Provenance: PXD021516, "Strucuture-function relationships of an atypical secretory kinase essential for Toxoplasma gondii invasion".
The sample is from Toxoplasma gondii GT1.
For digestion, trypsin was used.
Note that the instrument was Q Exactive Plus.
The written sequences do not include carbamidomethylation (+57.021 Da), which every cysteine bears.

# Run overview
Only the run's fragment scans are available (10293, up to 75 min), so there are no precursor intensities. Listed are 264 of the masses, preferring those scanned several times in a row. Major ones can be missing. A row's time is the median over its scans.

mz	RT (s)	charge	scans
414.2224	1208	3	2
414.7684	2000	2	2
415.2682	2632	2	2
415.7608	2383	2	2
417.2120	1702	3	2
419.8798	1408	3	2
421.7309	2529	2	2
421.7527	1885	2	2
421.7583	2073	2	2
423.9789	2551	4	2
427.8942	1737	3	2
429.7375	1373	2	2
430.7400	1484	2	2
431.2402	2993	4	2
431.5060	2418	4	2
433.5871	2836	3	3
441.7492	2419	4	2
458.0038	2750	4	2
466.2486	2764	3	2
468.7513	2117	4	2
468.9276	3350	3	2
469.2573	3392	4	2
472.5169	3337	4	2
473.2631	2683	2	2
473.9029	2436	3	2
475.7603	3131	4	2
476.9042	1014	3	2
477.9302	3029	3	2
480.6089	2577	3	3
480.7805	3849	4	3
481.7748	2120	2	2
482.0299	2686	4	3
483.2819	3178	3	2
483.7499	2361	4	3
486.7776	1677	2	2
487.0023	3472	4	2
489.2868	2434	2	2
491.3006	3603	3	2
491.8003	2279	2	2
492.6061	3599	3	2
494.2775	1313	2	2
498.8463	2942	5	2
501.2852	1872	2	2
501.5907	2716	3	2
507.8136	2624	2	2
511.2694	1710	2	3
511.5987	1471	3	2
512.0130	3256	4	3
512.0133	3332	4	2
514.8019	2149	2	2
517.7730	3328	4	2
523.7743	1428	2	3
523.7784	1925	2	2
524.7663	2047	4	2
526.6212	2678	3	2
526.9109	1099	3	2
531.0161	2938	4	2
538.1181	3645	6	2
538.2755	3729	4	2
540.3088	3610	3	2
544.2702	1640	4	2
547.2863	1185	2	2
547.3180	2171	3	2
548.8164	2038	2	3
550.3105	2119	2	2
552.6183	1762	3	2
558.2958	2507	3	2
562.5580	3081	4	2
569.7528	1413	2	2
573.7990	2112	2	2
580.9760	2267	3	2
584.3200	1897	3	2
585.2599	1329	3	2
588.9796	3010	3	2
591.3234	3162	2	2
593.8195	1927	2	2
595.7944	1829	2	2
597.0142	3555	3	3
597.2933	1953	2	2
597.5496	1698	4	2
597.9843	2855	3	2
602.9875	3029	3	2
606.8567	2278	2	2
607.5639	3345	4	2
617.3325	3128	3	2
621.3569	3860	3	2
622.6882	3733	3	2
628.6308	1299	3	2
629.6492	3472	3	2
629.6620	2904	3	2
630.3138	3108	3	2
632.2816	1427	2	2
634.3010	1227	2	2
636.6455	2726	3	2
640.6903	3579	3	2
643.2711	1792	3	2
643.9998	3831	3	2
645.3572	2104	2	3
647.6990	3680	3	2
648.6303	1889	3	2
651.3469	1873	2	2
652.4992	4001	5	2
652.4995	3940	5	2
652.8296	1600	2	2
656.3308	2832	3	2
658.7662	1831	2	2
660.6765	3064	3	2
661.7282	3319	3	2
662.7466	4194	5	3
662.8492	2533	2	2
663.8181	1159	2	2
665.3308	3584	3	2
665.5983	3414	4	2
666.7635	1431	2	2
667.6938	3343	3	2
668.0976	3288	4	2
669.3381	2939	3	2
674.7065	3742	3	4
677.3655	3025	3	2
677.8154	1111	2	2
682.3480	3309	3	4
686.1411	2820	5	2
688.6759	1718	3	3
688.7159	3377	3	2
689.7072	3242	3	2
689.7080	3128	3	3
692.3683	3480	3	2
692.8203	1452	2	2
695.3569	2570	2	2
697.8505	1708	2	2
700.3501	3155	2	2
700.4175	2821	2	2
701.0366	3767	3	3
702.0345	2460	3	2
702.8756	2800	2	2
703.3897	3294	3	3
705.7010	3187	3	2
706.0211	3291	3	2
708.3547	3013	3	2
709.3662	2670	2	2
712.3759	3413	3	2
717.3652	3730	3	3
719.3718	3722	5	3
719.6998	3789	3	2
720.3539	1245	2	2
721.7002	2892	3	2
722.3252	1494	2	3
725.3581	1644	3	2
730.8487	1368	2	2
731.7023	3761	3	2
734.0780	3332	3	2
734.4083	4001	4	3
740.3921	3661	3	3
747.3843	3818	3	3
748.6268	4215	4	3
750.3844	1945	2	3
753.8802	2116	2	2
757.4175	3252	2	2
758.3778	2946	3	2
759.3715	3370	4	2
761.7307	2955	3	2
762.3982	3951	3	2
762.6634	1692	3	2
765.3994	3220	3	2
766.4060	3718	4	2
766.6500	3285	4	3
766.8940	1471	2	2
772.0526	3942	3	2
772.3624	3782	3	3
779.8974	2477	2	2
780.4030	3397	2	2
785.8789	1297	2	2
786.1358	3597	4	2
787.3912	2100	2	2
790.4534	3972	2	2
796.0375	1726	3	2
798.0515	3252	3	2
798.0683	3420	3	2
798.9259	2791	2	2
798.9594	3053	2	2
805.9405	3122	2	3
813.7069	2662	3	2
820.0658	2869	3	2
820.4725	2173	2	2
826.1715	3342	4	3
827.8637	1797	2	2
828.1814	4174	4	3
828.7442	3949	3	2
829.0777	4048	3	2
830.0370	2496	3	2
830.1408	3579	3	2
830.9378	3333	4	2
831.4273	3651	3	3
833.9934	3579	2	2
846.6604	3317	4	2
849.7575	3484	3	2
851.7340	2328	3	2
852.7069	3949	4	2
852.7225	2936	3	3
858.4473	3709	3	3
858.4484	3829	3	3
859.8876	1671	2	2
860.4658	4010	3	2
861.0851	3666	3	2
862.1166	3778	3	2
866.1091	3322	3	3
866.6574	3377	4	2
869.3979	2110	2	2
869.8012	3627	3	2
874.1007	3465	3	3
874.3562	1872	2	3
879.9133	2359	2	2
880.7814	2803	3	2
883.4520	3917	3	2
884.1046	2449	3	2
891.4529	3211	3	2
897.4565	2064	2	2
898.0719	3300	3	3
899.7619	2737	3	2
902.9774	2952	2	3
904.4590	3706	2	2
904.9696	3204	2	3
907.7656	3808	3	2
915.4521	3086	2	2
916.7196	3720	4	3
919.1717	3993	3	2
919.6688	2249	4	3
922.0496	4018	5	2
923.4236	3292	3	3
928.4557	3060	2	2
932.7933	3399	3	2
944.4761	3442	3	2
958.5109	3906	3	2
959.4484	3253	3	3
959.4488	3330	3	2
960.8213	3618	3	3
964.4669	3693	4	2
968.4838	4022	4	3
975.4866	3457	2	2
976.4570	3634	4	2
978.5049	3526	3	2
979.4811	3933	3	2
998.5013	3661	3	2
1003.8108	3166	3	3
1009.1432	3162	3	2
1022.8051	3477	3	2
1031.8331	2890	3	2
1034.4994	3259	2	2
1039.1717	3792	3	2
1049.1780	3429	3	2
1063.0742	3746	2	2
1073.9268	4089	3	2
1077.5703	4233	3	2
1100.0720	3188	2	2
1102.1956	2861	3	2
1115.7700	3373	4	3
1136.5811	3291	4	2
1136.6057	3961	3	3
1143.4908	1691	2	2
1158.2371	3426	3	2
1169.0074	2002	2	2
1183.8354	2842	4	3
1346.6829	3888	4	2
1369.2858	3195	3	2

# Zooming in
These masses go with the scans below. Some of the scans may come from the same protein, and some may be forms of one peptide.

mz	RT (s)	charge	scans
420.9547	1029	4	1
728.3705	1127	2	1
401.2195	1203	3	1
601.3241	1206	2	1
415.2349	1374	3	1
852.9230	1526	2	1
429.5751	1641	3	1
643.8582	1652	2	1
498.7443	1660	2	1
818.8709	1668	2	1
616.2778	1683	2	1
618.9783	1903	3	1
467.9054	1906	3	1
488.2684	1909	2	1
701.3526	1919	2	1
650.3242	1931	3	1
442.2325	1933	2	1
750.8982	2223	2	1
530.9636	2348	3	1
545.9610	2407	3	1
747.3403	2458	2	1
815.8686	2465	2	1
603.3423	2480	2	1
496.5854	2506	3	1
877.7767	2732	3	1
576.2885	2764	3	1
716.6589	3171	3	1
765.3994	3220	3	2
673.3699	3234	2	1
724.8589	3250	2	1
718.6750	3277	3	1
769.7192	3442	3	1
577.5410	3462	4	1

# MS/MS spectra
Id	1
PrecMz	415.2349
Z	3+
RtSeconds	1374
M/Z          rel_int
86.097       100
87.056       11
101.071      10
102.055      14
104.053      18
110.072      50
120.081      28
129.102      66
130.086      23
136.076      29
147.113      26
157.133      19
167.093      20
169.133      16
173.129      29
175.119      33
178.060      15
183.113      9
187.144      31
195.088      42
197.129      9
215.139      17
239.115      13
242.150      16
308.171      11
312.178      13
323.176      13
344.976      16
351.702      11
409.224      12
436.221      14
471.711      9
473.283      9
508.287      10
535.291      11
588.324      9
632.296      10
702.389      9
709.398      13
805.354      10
Assigned peaks:
86.10 → imm L/I
101.07 → imm Q
102.06 → imm E
110.07 → imm H
129.10 → y1-H2O
130.09 → y1-NH3
147.11 → y1
167.09 → a2
195.09 → b2
308.17 → b3
709.40 → y6
Possible identities: {"GHLQVPHAEKK": "90%"}

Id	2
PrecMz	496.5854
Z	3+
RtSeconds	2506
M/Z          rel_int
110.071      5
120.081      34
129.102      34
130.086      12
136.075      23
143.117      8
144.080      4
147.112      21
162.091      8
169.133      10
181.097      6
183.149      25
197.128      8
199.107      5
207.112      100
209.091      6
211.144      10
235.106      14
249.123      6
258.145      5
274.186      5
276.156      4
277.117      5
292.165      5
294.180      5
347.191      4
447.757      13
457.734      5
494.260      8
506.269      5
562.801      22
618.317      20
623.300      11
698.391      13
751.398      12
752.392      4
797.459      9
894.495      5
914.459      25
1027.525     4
Assigned peaks:
120.08 → imm F
129.10 → y1-H2O
130.09 → y1-NH3
136.08 → imm Y
147.11 → y1
183.15 → internal PI-CO
207.11 → a2
211.14 → internal PI
235.11 → b2
249.12 → internal FE-CO
258.15 → y2-H2O
276.16 → y2
277.12 → internal FE
292.17 → internal YK
347.19 → y3
457.73 → y7^2
494.26 → y4
562.80 → y9^2
618.32 → y10-H2O^2
623.30 → y5
751.40 → y6
914.46 → y7
Possible identities: {"SFEPIYKEFAEK": "99%"}

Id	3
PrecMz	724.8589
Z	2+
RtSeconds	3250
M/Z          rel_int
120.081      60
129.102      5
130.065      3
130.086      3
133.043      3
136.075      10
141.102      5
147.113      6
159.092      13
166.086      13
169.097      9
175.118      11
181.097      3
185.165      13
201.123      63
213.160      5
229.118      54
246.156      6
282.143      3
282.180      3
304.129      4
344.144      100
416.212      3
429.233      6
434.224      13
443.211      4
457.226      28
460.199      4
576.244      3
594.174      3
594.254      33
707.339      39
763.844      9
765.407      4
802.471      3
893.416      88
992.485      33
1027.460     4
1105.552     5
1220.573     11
Assigned peaks:
129.10 → y1-H2O
130.09 → y1-NH3
133.04 → imm C(cam)
147.11 → y1
159.09 → imm W
185.17 → internal LV-CO
201.12 → a2
213.16 → internal LV
229.12 → b2
344.14 → b3
416.21 → y4-H2O
429.23 → a4
434.22 → y4
457.23 → b4
460.20 → internal WLC
576.24 → y5-H2O
594.25 → y5
707.34 → y6
893.42 → y7
992.49 → y8
Possible identities: {"DLDLVWLCGTEK": "99%"}

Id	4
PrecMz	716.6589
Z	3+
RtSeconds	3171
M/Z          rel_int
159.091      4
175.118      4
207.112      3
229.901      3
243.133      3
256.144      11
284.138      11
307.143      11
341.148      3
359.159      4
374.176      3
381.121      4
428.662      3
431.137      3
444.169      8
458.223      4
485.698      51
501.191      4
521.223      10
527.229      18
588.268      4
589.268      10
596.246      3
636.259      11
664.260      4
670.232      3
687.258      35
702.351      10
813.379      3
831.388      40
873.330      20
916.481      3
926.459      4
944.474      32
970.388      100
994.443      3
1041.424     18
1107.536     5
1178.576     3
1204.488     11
Assigned peaks:
159.09 → imm W
243.13 → internal LE
256.14 → internal PW-CO
284.14 → internal PW
307.14 → y2
341.15 → b3-H2O
359.16 → b3
374.18 → internal MLE
381.12 → internal CGY
428.66 → y6-NH3^2
444.17 → internal PWC
458.22 → b4
485.70 → y7^2
501.19 → internal PWCG
521.22 → y8^2
527.23 → y4
589.27 → b5
670.23 → y5-NH3
687.26 → y5
702.35 → b6
813.38 → b7-H2O
831.39 → b7
873.33 → y6
916.48 → a8
926.46 → b8-H2O
944.47 → b8
970.39 → y7
1041.42 → y8
1107.54 → b9
1178.58 → b10
1204.49 → y9
Possible identities: {"DKDVMLEIYAPWCGYCK": "99%"}

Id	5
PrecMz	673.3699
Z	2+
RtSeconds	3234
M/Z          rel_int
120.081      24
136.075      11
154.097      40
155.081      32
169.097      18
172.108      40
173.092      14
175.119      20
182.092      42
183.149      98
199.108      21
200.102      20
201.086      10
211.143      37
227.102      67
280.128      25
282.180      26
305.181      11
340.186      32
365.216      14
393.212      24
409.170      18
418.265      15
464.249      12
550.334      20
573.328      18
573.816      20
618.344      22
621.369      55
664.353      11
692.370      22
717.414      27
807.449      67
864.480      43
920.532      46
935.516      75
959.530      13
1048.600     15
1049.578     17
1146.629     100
Assigned peaks:
120.08 → imm F
173.09 → a2
201.09 → b2
280.13 → b3-H2O
282.18 → internal API
305.18 → y3
393.21 → b4-H2O
418.27 → y4
464.25 → b5-H2O
573.33 → y11^2
618.34 → y6
717.41 → y7
864.48 → y8
935.52 → y9
1048.60 → y10
Possible identities: {"EAPIAFVAELASK": "99%"}

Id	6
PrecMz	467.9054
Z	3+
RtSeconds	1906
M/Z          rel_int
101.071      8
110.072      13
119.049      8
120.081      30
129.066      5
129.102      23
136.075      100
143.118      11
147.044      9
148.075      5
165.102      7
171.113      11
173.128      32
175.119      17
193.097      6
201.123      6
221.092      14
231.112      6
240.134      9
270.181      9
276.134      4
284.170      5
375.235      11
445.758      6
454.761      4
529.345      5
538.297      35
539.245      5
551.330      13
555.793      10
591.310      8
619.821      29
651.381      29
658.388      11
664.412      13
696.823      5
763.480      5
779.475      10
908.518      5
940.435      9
Assigned peaks:
101.07 → internal GA-CO
129.07 → internal GA
136.08 → imm Y
173.13 → internal SL-CO
175.12 → y1
193.10 → a2
201.12 → internal SL
221.09 → b2
375.24 → y3
445.76 → y7-H2O^2
454.76 → y7^2
538.30 → y4
555.79 → y9^2
591.31 → y10^2
619.82 → y11^2
651.38 → y5
779.48 → y6
908.52 → y7
Possible identities: {"YGASDEKIYSLR": "99%"}

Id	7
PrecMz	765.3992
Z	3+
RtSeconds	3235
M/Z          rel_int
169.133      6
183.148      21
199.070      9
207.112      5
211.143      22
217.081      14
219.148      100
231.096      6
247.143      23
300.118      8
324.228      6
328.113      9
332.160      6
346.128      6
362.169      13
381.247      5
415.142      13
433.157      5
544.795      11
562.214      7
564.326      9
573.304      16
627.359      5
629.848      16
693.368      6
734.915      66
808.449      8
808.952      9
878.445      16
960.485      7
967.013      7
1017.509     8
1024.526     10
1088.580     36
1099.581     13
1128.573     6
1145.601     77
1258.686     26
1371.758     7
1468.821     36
Assigned peaks:
183.15 → internal PL-CO
199.07 → internal DT-H2O
211.14 → internal PL
217.08 → internal DT
219.15 → a2
231.10 → internal TE
247.14 → b2
324.23 → internal PLL
332.16 → internal SFP
362.17 → b3
381.25 → internal PLLG
433.16 → internal DTES
544.80 → y9^2
564.33 → y4
573.30 → y10^2
629.85 → y11^2
693.37 → y5
734.92 → y13^2
808.45 → y14^2
808.95 → y14^2+i
878.45 → y7
967.01 → y17^2
1024.53 → y18^2
1088.58 → y9
1128.57 → y10-NH3
1145.60 → y10
1258.69 → y11
1371.76 → y12
1468.82 → y13
Possible identities: {"FVDTESFPLLGPINAENFRK": "99%"}

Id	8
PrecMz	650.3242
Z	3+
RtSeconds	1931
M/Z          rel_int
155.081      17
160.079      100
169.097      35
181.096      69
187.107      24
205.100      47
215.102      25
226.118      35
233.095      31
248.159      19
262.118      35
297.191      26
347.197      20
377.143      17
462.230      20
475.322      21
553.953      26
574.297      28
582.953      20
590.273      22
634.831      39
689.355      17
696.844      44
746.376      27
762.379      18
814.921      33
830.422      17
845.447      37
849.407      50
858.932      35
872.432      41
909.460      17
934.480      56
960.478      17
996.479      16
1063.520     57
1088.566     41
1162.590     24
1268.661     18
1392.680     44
Assigned peaks:
205.10 → a2
226.12 → internal GPA
233.10 → b2
248.16 → y2
262.12 → a3
475.32 → y4
553.95 → y16^3
696.84 → y13^2
746.38 → y14^2
830.42 → y16^2
858.93 → y17^2
909.46 → y18^2
934.48 → y9
1063.52 → y10
1162.59 → y11
1392.68 → y13
Possible identities: {"MTGPAVTEVEGSAEDKVTK": "99%"}

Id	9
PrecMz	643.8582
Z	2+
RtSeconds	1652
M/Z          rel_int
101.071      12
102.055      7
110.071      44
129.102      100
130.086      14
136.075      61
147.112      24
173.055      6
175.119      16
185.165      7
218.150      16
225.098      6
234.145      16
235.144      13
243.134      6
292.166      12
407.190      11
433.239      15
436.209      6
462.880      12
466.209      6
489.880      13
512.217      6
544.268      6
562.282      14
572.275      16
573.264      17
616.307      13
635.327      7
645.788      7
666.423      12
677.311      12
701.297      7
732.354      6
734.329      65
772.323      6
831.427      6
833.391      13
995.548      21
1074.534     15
Assigned peaks:
110.07 → imm H
129.10 → y1-H2O
130.09 → y1-NH3
136.08 → imm Y
147.11 → y1
218.15 → y2
292.17 → b2
407.19 → b3
562.28 → b10-NH3^2
666.42 → y6
995.55 → y9
Possible identities: {"YKDVDHLVVAK": "99%"}

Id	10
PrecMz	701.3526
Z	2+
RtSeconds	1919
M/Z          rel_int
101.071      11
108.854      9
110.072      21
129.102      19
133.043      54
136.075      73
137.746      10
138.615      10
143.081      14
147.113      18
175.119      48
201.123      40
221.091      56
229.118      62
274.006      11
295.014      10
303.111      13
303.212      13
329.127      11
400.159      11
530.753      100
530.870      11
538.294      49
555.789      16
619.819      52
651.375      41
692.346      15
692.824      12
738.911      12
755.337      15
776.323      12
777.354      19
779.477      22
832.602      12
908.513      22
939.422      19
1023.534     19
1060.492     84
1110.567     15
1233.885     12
The same neutral mass as scan 6, in a different charge state and at about the same time. Recurring here: that scan's b2, y1, y4, y5, y6, y7, y9^2 and y11^2.
Assigned peaks:
136.08 → imm Y
175.12 → y1
221.09 → b2
538.29 → y4
555.79 → y9^2
619.82 → y11^2
651.38 → y5
692.35 → parent-H2O^2
692.82 → parent-NH3^2
779.48 → y6
908.51 → y7
1023.53 → y8
1110.57 → y9
Possible identities: {"YGASDEKIYSLR": "99%"}

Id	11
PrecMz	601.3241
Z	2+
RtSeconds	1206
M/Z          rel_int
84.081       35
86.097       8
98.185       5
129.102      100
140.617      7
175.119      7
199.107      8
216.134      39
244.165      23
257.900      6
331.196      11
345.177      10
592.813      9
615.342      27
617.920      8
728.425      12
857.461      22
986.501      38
Assigned peaks:
84.08 → imm K-NH3
86.10 → imm L/I
129.10 → y1-H2O
199.11 → b2-NH3
216.13 → b2
244.17 → y2
331.20 → y3
345.18 → b3
592.81 → parent-NH3^2
615.34 → y6
728.43 → y7
857.46 → y8
986.50 → y9
Possible identities: {"SKEELGVQSPK": "99%"}

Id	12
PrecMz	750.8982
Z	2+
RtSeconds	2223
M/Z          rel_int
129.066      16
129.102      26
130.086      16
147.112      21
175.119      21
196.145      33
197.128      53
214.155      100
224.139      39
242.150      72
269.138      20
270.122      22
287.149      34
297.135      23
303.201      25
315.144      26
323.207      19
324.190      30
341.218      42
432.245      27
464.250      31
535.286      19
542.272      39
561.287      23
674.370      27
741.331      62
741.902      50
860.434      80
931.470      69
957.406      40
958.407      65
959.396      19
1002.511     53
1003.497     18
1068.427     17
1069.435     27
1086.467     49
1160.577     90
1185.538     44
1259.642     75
Assigned peaks:
129.07 → internal AG
129.10 → y1-H2O
130.09 → y1-NH3
147.11 → y1
214.16 → a2
224.14 → b2-H2O
242.15 → b2
303.20 → y3
323.21 → b3-H2O
324.19 → b3-NH3
341.22 → b3
432.25 → y4
561.29 → y5
674.37 → y6
860.43 → y8
931.47 → y9
1002.51 → y10
1160.58 → y12
1259.64 → y13
Possible identities: {"QLVGTAAGEIEEGVK": "99%"}

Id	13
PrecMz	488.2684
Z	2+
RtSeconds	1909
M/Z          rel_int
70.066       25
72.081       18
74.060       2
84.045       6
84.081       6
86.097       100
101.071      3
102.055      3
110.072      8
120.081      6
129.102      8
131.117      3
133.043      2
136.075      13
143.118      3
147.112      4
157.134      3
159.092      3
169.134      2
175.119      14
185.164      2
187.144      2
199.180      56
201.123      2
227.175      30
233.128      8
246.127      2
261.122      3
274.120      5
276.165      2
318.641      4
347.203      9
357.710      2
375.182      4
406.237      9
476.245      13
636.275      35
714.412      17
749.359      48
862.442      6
Assigned peaks:
74.06 → imm T
84.05 → imm E-H2O
86.10 → imm L/I
102.06 → imm E
133.04 → imm C(cam)
175.12 → y1
199.18 → a2
227.18 → b2
246.13 → internal LC-CO
274.12 → internal LC
276.17 → y2
318.64 → y5^2
347.20 → y3
375.18 → y6^2
476.25 → y4
636.28 → y5
749.36 → y6
862.44 → y7
Possible identities: {"LLLCEATR": "99%"}

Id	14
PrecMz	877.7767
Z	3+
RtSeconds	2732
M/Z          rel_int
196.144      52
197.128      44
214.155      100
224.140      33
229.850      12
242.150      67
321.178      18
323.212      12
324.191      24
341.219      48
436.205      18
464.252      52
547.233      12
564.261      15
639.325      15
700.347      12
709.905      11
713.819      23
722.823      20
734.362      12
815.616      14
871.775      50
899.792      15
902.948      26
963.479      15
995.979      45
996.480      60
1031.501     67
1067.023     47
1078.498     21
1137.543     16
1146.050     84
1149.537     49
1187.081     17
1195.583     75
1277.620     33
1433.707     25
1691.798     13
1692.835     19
Against scan 12, this peptide measures about 1130.53 Da heavier. Recurring here: scan 12's b2 and b3. Shifted by that mass: that scan's y1 to 1277.62 (y12 here), y3 to 1433.71 (y14 here), y5 to 1691.80 (y16 here).
Assigned peaks:
214.16 → a2
224.14 → b2-H2O
242.15 → b2
321.18 → y3
323.21 → b3-H2O
324.19 → b3-NH3
341.22 → b3
436.21 → y4
547.23 → y5-NH3
564.26 → y5
639.33 → y12^2
734.36 → y7
871.78 → parent-H2O^3
902.95 → y17^2
963.48 → y9
995.98 → y19^2
996.48 → y19^2+i
1031.50 → y20^2
1067.02 → y21^2
1078.50 → y10
1137.54 → y23-NH3^2
1146.05 → y23^2
1149.54 → y11
1187.08 → y24-NH3^2
1195.58 → y24^2
1277.62 → y12
1433.71 → y14
1691.80 → y16
Possible identities: {"QLVGTAAGEIEEGVKADTQAVQDSSK": "99%"}

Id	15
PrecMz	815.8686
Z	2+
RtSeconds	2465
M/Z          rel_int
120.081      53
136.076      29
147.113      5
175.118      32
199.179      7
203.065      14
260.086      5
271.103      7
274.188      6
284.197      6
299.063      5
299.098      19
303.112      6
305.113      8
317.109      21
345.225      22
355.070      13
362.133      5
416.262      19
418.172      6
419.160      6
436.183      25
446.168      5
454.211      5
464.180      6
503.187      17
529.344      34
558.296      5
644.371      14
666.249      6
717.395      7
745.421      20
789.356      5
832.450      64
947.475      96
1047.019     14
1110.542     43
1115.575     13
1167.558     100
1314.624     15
Assigned peaks:
120.08 → imm F
136.08 → imm Y
175.12 → y1
203.07 → b2
260.09 → b3
274.19 → y2
299.10 → b4-H2O
317.11 → b4
345.23 → y3
416.26 → y4
436.18 → a5
446.17 → b5-H2O
464.18 → b5
503.19 → b6-H2O
529.34 → y5
644.37 → y6
666.25 → b7-H2O
745.42 → y7
832.45 → y8
947.48 → y9
1110.54 → y10
1167.56 → y11
1314.62 → y12
Possible identities: {"SDGGFGYDSTDLAAVR": "99%"}

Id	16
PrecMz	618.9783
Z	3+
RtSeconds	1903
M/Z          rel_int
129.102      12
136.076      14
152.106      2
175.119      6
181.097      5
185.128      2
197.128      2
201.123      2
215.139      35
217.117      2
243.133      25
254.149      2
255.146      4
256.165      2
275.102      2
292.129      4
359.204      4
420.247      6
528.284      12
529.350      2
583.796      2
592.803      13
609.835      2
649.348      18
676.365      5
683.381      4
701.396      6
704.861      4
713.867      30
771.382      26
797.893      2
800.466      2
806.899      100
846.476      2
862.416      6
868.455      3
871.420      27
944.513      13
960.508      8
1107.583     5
Assigned peaks:
175.12 → y1
215.14 → a2
243.13 → b2
255.15 → y2-NH3
359.20 → y3
420.25 → y8^2
528.28 → y10^2
583.80 → y11-H2O^2
592.80 → y11^2
649.35 → y12^2
683.38 → y7
704.86 → y13-H2O^2
713.87 → y13^2
771.38 → y14^2
797.89 → y15-H2O^2
806.90 → y15^2
862.42 → y16-H2O^2
871.42 → y16^2
Possible identities: {"LEADELESERGPAVSPR": "99%"}

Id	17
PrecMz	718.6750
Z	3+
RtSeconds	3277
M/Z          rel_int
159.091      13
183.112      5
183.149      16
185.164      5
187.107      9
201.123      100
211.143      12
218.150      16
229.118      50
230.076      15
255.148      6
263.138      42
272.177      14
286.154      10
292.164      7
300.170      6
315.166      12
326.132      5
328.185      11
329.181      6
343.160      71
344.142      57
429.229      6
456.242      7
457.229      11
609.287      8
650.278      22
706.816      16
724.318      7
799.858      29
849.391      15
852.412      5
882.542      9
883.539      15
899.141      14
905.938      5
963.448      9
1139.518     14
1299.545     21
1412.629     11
Relative to scan 3, this peptide measures about 705.30 Da heavier. The peaks in common include that scan's b2, b3 and b4. Moved by the same mass: that scan's y1 to 852.41 (y7 here), y4 to 1139.52 (y10 here), y5 to 1299.55 (y11 here), y6 to 1412.63 (y12 here).
Assigned peaks:
159.09 → imm W
201.12 → a2
218.15 → y2
229.12 → b2
272.18 → internal WL-CO
286.15 → internal VW
300.17 → internal WL
326.13 → b3-H2O
328.19 → internal DLV
329.18 → y3-H2O
344.14 → b3
457.23 → b4
609.29 → y5
650.28 → y11^2
706.82 → y12^2
724.32 → y6
799.86 → y13^2
849.39 → y14^2
852.41 → y7
905.94 → y15^2
963.45 → y16^2
1139.52 → y10
1299.55 → y11
1412.63 → y12
Possible identities: {"DLDLVWLCGTEKDFDEAK": "99%"}

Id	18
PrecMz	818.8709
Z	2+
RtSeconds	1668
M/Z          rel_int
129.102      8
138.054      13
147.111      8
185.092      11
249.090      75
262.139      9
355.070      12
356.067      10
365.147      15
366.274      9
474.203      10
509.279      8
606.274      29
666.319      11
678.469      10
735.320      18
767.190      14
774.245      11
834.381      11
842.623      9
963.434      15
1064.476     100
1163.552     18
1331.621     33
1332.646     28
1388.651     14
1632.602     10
Assigned peaks:
129.10 → y1-H2O
147.11 → y1
185.09 → b2-CH4SO
249.09 → b2
262.14 → y2
474.20 → b5
606.27 → y6
666.32 → y13^2
735.32 → y7
834.38 → y8
963.43 → y9
1064.48 → y10
1163.55 → y11
1331.62 → y13
1388.65 → y14
Possible identities: {"M[+15.9949]TGPAVTEVEGSAEDK": "99%"}

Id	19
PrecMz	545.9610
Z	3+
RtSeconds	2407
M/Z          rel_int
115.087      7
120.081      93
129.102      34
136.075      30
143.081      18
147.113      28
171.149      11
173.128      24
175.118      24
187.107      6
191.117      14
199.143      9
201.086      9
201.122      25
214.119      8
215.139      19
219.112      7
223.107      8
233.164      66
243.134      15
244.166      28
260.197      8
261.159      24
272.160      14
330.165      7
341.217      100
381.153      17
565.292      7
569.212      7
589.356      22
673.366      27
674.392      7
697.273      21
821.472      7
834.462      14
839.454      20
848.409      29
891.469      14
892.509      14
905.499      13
Assigned peaks:
115.09 → internal AA-CO
120.08 → imm F
129.10 → y1-H2O
143.08 → internal AA
147.11 → y1
191.12 → internal FA-CO
201.09 → internal AE
214.12 → internal AAA
219.11 → internal FA
233.16 → a2
244.17 → y2
261.16 → b2
341.22 → y3
834.46 → y7
905.50 → y8
Possible identities: {"IFAAAEQAGWHLPPK": "90%"}

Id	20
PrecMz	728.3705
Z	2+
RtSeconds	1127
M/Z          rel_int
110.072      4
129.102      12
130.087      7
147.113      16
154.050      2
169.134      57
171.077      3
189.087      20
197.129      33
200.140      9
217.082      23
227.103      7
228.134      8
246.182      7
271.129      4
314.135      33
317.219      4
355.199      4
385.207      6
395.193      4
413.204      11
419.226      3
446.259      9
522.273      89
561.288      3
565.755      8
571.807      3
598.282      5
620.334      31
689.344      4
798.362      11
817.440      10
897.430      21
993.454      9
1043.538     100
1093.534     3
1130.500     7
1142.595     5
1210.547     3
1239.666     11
Assigned peaks:
129.10 → y1-H2O
130.09 → y1-NH3
147.11 → y1
169.13 → internal PV-CO
189.09 → a2
197.13 → internal PV
217.08 → b2
227.10 → internal EP
246.18 → y2
314.14 → b3
317.22 → y3
355.20 → internal PEK
385.21 → a4
395.19 → b4-H2O
413.20 → b4
446.26 → y4
522.27 → y9^2
561.29 → y5
571.81 → y10^2
598.28 → internal PEKQD
620.33 → y11^2
689.34 → y6
817.44 → y7
993.45 → b9-NH3
1043.54 → y9
1239.67 → y11
Possible identities: {"SEPVPEKQDEAVK": "99%"}

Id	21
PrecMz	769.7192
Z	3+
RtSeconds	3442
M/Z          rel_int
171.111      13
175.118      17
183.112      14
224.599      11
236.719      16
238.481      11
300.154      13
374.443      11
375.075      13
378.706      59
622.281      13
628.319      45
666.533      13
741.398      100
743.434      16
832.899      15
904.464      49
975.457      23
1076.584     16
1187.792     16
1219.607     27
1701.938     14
Assigned peaks:
171.11 → internal LG
628.32 → b5
741.40 → b6
904.46 → b7
975.46 → y8
1219.61 → b10
Possible identities: {"RGDWLIYVTDLGQEEHFTK": "90%"}

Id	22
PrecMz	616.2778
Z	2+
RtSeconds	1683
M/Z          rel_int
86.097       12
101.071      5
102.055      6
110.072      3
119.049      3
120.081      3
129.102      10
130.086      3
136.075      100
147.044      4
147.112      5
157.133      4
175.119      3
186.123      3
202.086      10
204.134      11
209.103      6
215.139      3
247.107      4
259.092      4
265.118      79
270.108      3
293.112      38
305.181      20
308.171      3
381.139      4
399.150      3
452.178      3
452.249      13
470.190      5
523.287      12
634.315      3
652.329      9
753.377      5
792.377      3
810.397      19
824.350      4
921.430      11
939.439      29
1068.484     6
Assigned peaks:
102.06 → imm E
120.08 → imm F
129.10 → y1-H2O
130.09 → y1-NH3
136.08 → imm Y
147.11 → y1
186.12 → y2-H2O
204.13 → y2
259.09 → internal EE
265.12 → a2
293.11 → b2
305.18 → y3
452.25 → y4
523.29 → y5
634.32 → y6-H2O
652.33 → y6
753.38 → y7
810.40 → y8
921.43 → y9-H2O
939.44 → y9
1068.48 → y10
Possible identities: {"YEEGTEAFTGK": "99%"}

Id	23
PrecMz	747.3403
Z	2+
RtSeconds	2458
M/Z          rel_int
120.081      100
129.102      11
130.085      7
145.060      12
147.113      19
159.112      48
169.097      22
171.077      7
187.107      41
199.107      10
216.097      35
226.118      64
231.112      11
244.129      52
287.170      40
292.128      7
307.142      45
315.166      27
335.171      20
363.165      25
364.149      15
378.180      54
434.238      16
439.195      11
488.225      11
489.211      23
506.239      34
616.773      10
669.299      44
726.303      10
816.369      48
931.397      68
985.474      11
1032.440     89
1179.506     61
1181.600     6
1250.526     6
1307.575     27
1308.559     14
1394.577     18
Assigned peaks:
120.08 → imm F
129.10 → y1-H2O
130.09 → y1-NH3
145.06 → internal SG
147.11 → y1
159.11 → a2
169.10 → b2-H2O
187.11 → b2
216.10 → internal SGA
226.12 → b3-H2O
244.13 → b3
287.17 → a4
292.13 → internal YQ
307.14 → y2
315.17 → b4
363.17 → internal YQA
364.15 → internal FTD
378.18 → y3
439.20 → internal FYQ
488.23 → y4-H2O
489.21 → y4-NH3
506.24 → y4
616.77 → y10-H2O^2
669.30 → y5
816.37 → y6
931.40 → y7
1032.44 → y8
1179.51 → y9
1307.58 → y11
Possible identities: {"VSGAFTDFYQACK": "99%"}

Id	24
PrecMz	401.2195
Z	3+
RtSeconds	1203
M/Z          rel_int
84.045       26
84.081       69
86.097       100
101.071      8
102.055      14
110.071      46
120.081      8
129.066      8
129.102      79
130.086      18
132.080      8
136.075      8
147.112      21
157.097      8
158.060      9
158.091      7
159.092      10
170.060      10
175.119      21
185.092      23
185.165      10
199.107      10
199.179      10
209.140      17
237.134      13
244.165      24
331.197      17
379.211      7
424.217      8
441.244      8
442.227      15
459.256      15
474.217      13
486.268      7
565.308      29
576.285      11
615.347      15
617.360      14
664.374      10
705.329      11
The same neutral mass as scan 11, in a different charge state and at about the same time. Shared peaks include that scan's y2, y3 and y6.
Assigned peaks:
84.05 → imm E-H2O
84.08 → imm K-NH3
86.10 → imm L/I
101.07 → imm Q
102.06 → imm E
129.10 → y1-H2O
130.09 → y1-NH3
147.11 → y1
157.10 → y3-H2O^2
199.11 → b2-NH3
244.17 → y2
331.20 → y3
441.24 → y4-H2O
442.23 → y4-NH3
459.26 → y4
474.22 → b4
615.35 → y6
Possible identities: {"SKEELGVQSPK": "99%"}

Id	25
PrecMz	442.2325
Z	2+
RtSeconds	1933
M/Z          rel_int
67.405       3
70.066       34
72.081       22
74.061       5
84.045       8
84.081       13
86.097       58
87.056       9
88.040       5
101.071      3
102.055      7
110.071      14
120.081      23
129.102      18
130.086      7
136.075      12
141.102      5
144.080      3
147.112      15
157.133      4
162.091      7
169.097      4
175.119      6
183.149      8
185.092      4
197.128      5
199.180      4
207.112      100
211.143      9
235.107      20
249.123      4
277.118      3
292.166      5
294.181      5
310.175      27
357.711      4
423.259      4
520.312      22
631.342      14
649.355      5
Compared with scan 2, the neutral mass is about 604.28 Da lighter. The peaks in common include that scan's b2 and y1. Shifted by that mass: scan 2's y7 to 310.18 (y2 here).
Assigned peaks:
70.07 → imm P
84.05 → imm E-H2O
84.08 → imm K-NH3
86.10 → imm L/I
102.06 → imm E
120.08 → imm F
129.10 → y1-H2O
130.09 → y1-NH3
136.08 → imm Y
147.11 → y1
183.15 → internal PI-CO
207.11 → a2
211.14 → internal PI
235.11 → b2
249.12 → internal FE-CO
277.12 → internal FE
292.17 → y2-H2O
310.18 → y2
423.26 → y3
520.31 → y4
631.34 → y5-H2O
649.36 → y5
Possible identities: {"SFEPIYK": "99%"}

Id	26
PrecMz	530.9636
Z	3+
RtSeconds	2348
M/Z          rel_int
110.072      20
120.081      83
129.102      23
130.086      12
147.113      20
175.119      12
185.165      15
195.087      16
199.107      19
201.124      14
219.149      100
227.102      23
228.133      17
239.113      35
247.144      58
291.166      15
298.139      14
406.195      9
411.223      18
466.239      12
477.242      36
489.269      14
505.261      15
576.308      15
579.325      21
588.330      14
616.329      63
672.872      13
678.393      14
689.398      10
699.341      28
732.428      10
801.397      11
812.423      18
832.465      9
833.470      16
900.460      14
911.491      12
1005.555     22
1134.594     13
Assigned peaks:
120.08 → imm F
129.10 → y1-H2O
130.09 → y1-NH3
147.11 → y1
199.11 → internal PE-CO
201.12 → y2-NH3
219.15 → a2
227.10 → internal PE
247.14 → b2
298.14 → internal PEA
411.22 → y12^3
616.33 → y12^2
672.87 → y13^2
732.43 → y7
833.47 → y8
1005.56 → y10
1134.59 → y11
Possible identities: {"FVLPEATTSLKDAAK": "99%"}

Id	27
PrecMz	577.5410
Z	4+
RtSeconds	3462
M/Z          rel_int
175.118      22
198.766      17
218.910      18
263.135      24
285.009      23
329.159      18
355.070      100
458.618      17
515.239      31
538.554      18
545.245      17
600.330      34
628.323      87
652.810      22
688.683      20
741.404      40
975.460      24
Same neutral mass as scan 21, in a different charge state and at about the same time. The peaks in common include that scan's b5, b6 and y8.
Assigned peaks:
329.16 → b3
515.24 → b4
600.33 → a5
628.32 → b5
652.81 → y11^2
741.40 → b6
975.46 → y8
Possible identities: {"RGDWLIYVTDLGQEEHFTK": "90%"}

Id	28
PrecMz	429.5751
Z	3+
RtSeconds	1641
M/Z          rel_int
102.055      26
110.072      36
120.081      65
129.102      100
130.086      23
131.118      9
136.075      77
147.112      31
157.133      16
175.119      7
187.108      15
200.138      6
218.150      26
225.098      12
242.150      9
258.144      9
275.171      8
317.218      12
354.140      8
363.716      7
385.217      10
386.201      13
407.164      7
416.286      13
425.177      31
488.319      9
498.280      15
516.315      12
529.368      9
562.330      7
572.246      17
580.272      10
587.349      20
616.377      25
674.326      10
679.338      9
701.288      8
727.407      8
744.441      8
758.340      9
Assigned peaks:
110.07 → imm H
129.10 → y1-H2O
130.09 → y1-NH3
136.08 → imm Y
147.11 → y1
200.14 → y2-H2O
218.15 → y2
317.22 → y3
416.29 → y4
498.28 → y9^2
529.37 → y5
562.33 → y10^2
758.34 → b6
Possible identities: {"YKDVDHLVVAK": "99%"}

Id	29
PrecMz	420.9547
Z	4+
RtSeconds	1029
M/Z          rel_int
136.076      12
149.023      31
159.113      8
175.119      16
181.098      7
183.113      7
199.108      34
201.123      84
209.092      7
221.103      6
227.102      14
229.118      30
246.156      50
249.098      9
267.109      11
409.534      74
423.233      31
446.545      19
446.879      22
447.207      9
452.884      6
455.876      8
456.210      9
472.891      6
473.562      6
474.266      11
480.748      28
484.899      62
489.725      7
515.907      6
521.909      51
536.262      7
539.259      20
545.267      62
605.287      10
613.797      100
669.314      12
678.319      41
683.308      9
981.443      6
Assigned peaks:
175.12 → y1
199.11 → internal EP-CO
201.12 → a2
209.09 → internal EP-H2O
227.10 → internal EP
229.12 → b2
246.16 → y2
249.10 → internal EH-H2O
267.11 → internal EH
409.53 → y10^3
423.23 → y7^2
474.27 → y4
480.75 → y8^2
484.90 → y12^3
536.26 → y9-H2O^2
545.27 → y9^2
605.29 → y10-NH3^2
613.80 → y10^2
669.31 → y11-H2O^2
678.32 → y11^2
Possible identities: {"VEPEHEDNTRVEAR": "99%"}

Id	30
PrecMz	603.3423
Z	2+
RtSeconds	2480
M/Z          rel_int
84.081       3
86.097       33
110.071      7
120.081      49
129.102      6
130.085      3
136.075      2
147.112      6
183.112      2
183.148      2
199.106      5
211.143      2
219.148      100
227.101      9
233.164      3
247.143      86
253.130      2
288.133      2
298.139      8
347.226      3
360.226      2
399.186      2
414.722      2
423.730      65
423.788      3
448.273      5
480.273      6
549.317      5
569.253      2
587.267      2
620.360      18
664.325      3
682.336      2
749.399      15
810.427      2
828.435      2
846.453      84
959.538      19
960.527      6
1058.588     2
Relative to scan 26, the neutral mass is about 385.20 Da lighter. The peaks in common include scan 26's b2 and y1. Shifted by that mass, divided by the ion's charge: that scan's y7 to 347.23 (y3 here), y8 to 448.27 (y4 here), y10 to 620.36 (y6 here), y11 to 749.40 (y7 here), y12^2 to 423.73 (y8^2 here).
Assigned peaks:
84.08 → imm K-NH3
86.10 → imm L/I
120.08 → imm F
129.10 → y1-H2O
130.09 → y1-NH3
147.11 → y1
183.15 → internal LP-CO
199.11 → internal PE-CO
211.14 → internal LP
219.15 → a2
227.10 → internal PE
247.14 → b2
298.14 → internal PEA
347.23 → y3
360.23 → b3
399.19 → internal PEAT
414.72 → y8-H2O^2
423.73 → y8^2
448.27 → y4
480.27 → y9^2
549.32 → y5
587.27 → internal PEATTS
620.36 → y6
749.40 → y7
828.44 → y8-H2O
846.45 → y8
959.54 → y9
1058.59 → y10
Possible identities: {"FVLPEATTSLK": "99%"}

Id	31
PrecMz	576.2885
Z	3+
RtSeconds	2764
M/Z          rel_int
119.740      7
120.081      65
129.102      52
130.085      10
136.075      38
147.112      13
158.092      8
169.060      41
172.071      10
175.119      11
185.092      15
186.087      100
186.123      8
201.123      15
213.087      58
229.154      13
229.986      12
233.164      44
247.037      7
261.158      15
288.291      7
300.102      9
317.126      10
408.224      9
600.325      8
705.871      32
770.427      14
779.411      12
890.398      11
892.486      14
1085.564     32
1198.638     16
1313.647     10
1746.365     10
Assigned peaks:
120.08 → imm F
129.10 → y1-H2O
130.09 → y1-NH3
136.08 → imm Y
147.11 → y1
158.09 → a2
169.06 → b2-NH3
185.09 → internal PD-CO
186.09 → b2
201.12 → internal IS
213.09 → internal PD
300.10 → b3-NH3
317.13 → b3
705.87 → y12^2
770.43 → y6
1085.56 → y9
1198.64 → y10
Possible identities: {"ANMPDISDLNAFYKK": "90%"}

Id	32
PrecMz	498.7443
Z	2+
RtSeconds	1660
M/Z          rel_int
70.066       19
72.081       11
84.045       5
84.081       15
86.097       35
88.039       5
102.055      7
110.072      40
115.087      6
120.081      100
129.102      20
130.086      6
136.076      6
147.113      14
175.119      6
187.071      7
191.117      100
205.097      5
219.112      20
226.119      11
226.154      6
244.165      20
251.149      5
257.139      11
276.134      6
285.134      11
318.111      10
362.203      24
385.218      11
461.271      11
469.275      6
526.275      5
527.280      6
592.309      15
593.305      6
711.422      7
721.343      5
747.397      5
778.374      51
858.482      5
Assigned peaks:
72.08 → imm V
84.05 → imm E-H2O
84.08 → imm K-NH3
102.06 → imm E
120.08 → imm F
129.10 → y1-H2O
130.09 → y1-NH3
147.11 → y1
187.07 → internal GE
191.12 → a2
205.10 → internal FG
219.11 → b2
276.13 → b3
318.11 → internal GEM
362.20 → y3
461.27 → y4
592.31 → y5
778.37 → y7
Possible identities: {"AFGEMVSQK": "99%"}

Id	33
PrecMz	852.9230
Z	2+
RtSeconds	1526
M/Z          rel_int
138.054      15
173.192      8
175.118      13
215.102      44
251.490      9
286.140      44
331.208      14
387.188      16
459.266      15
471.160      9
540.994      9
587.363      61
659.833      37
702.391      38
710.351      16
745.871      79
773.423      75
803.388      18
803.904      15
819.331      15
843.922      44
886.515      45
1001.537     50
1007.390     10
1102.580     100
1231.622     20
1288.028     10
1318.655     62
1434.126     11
Assigned peaks:
175.12 → y1
215.10 → b2
286.14 → b3
331.21 → y3
387.19 → b4
459.27 → y4
587.36 → y5
659.83 → y12^2
702.39 → y6
710.35 → y13^2
745.87 → y14^2
773.42 → y7
803.39 → y15^2
819.33 → b8
843.92 → parent-H2O^2
886.52 → y8
1001.54 → y9
1102.58 → y10
1231.62 → y11
1318.66 → y12
Possible identities: {"VDATSETDIADKQGVR": "99%"}

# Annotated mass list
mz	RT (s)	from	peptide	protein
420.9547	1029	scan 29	VEPEHEDNTRVEAR	MAG1
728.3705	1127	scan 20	SEPVPEKQDEAVK	Protein disulfide-isomerase (A0A125YQI9)
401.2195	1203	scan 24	SKEELGVQSPK	arginine--tRNA ligase (S7UKP6)
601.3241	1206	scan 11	SKEELGVQSPK	arginine--tRNA ligase (S7UKP6)
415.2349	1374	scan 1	GHLQVPHAEKK	arginine--tRNA ligase (S7UKP6)
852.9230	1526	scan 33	VDATSETDIADKQGVR	Protein disulfide-isomerase (A0A125YQI9)
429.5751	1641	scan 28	YKDVDHLVVAK	Protein disulfide-isomerase (A0A125YQI9)
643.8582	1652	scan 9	YKDVDHLVVAK	Protein disulfide-isomerase (A0A125YQI9)
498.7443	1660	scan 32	AFGEMVSQK	MAG1
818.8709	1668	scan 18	M[+15.9949]TGPAVTEVEGSAEDK	Protein disulfide-isomerase (A0A125YQI9)
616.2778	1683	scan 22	YEEGTEAFTGK	Protein disulfide-isomerase (A0A125YQI9)
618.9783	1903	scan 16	LEADELESERGPAVSPR	MAG1
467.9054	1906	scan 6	YGASDEKIYSLR	Protein disulfide-isomerase (A0A125YQI9)
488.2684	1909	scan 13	LLLCEATR	arginine--tRNA ligase (S7UKP6)
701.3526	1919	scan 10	YGASDEKIYSLR	Protein disulfide-isomerase (A0A125YQI9)
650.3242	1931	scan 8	MTGPAVTEVEGSAEDKVTK	Protein disulfide-isomerase (A0A125YQI9)
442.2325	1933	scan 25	SFEPIYK	Protein disulfide-isomerase (A0A125YQI9)
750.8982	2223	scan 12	QLVGTAAGEIEEGVK	MAG1
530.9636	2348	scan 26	FVLPEATTSLKDAAK	Protein disulfide-isomerase (A0A125YQI9)
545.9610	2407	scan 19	IFAAAEQAGWHLPPK	arginine--tRNA ligase (S7UKP6)
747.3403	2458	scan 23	VSGAFTDFYQACK	arginine--tRNA ligase (S7UKP6)
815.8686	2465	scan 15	SDGGFGYDSTDLAAVR	arginine--tRNA ligase (S7UKP6)
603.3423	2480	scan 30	FVLPEATTSLK	Protein disulfide-isomerase (A0A125YQI9)
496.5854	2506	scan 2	SFEPIYKEFAEK	Protein disulfide-isomerase (A0A125YQI9)
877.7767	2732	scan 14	QLVGTAAGEIEEGVKADTQAVQDSSK	MAG1
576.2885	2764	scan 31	ANMPDISDLNAFYKK	arginine--tRNA ligase (S7UKP6)
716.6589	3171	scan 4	DKDVMLEIYAPWCGYCK	Protein disulfide-isomerase (A0A125YQI9)
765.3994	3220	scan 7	FVDTESFPLLGPINAENFRK	Protein disulfide-isomerase (A0A125YQI9)
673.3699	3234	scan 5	EAPIAFVAELASK	Protein disulfide-isomerase (A0A125YQI9)
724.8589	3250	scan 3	DLDLVWLCGTEK	Protein disulfide-isomerase (A0A125YQI9)
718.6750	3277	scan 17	DLDLVWLCGTEKDFDEAK	Protein disulfide-isomerase (A0A125YQI9)
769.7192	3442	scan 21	RGDWLIYVTDLGQEEHFTK	arginine--tRNA ligase (S7UKP6)
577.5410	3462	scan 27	RGDWLIYVTDLGQEEHFTK	arginine--tRNA ligase (S7UKP6)

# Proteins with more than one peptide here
- Scans 1, 11, 13, 15, 19, 21, 23, 24, 27 and 31: 8 peptides of arginine--tRNA ligase (TGGT1_210840, S7UKP6). These scans cover residues 50-60, 108-118, 188-202, 305-320, 327-360, 547-559 and 570-577 of its 595 residues.
- Scans 2, 3, 4, 5, 6, 7, 8, 9, 10, 17, 18, 20, 22, 25, 26, 28, 30 and 33: 16 peptides of Protein disulfide-isomerase (TGGT1_211680, A0A125YQI9). These scans cover residues 85-100, 132-163, 188-210, 218-237, 242-259, 308-322, 341-353 and 368-407 of its 471 residues.
- Scans 12, 14, 16, 29 and 32: 5 peptides of MAG1 protein (MAG1, S7V482). These scans cover residues 231-247, 313-321, 348-361 and 378-403 of its 452 residues.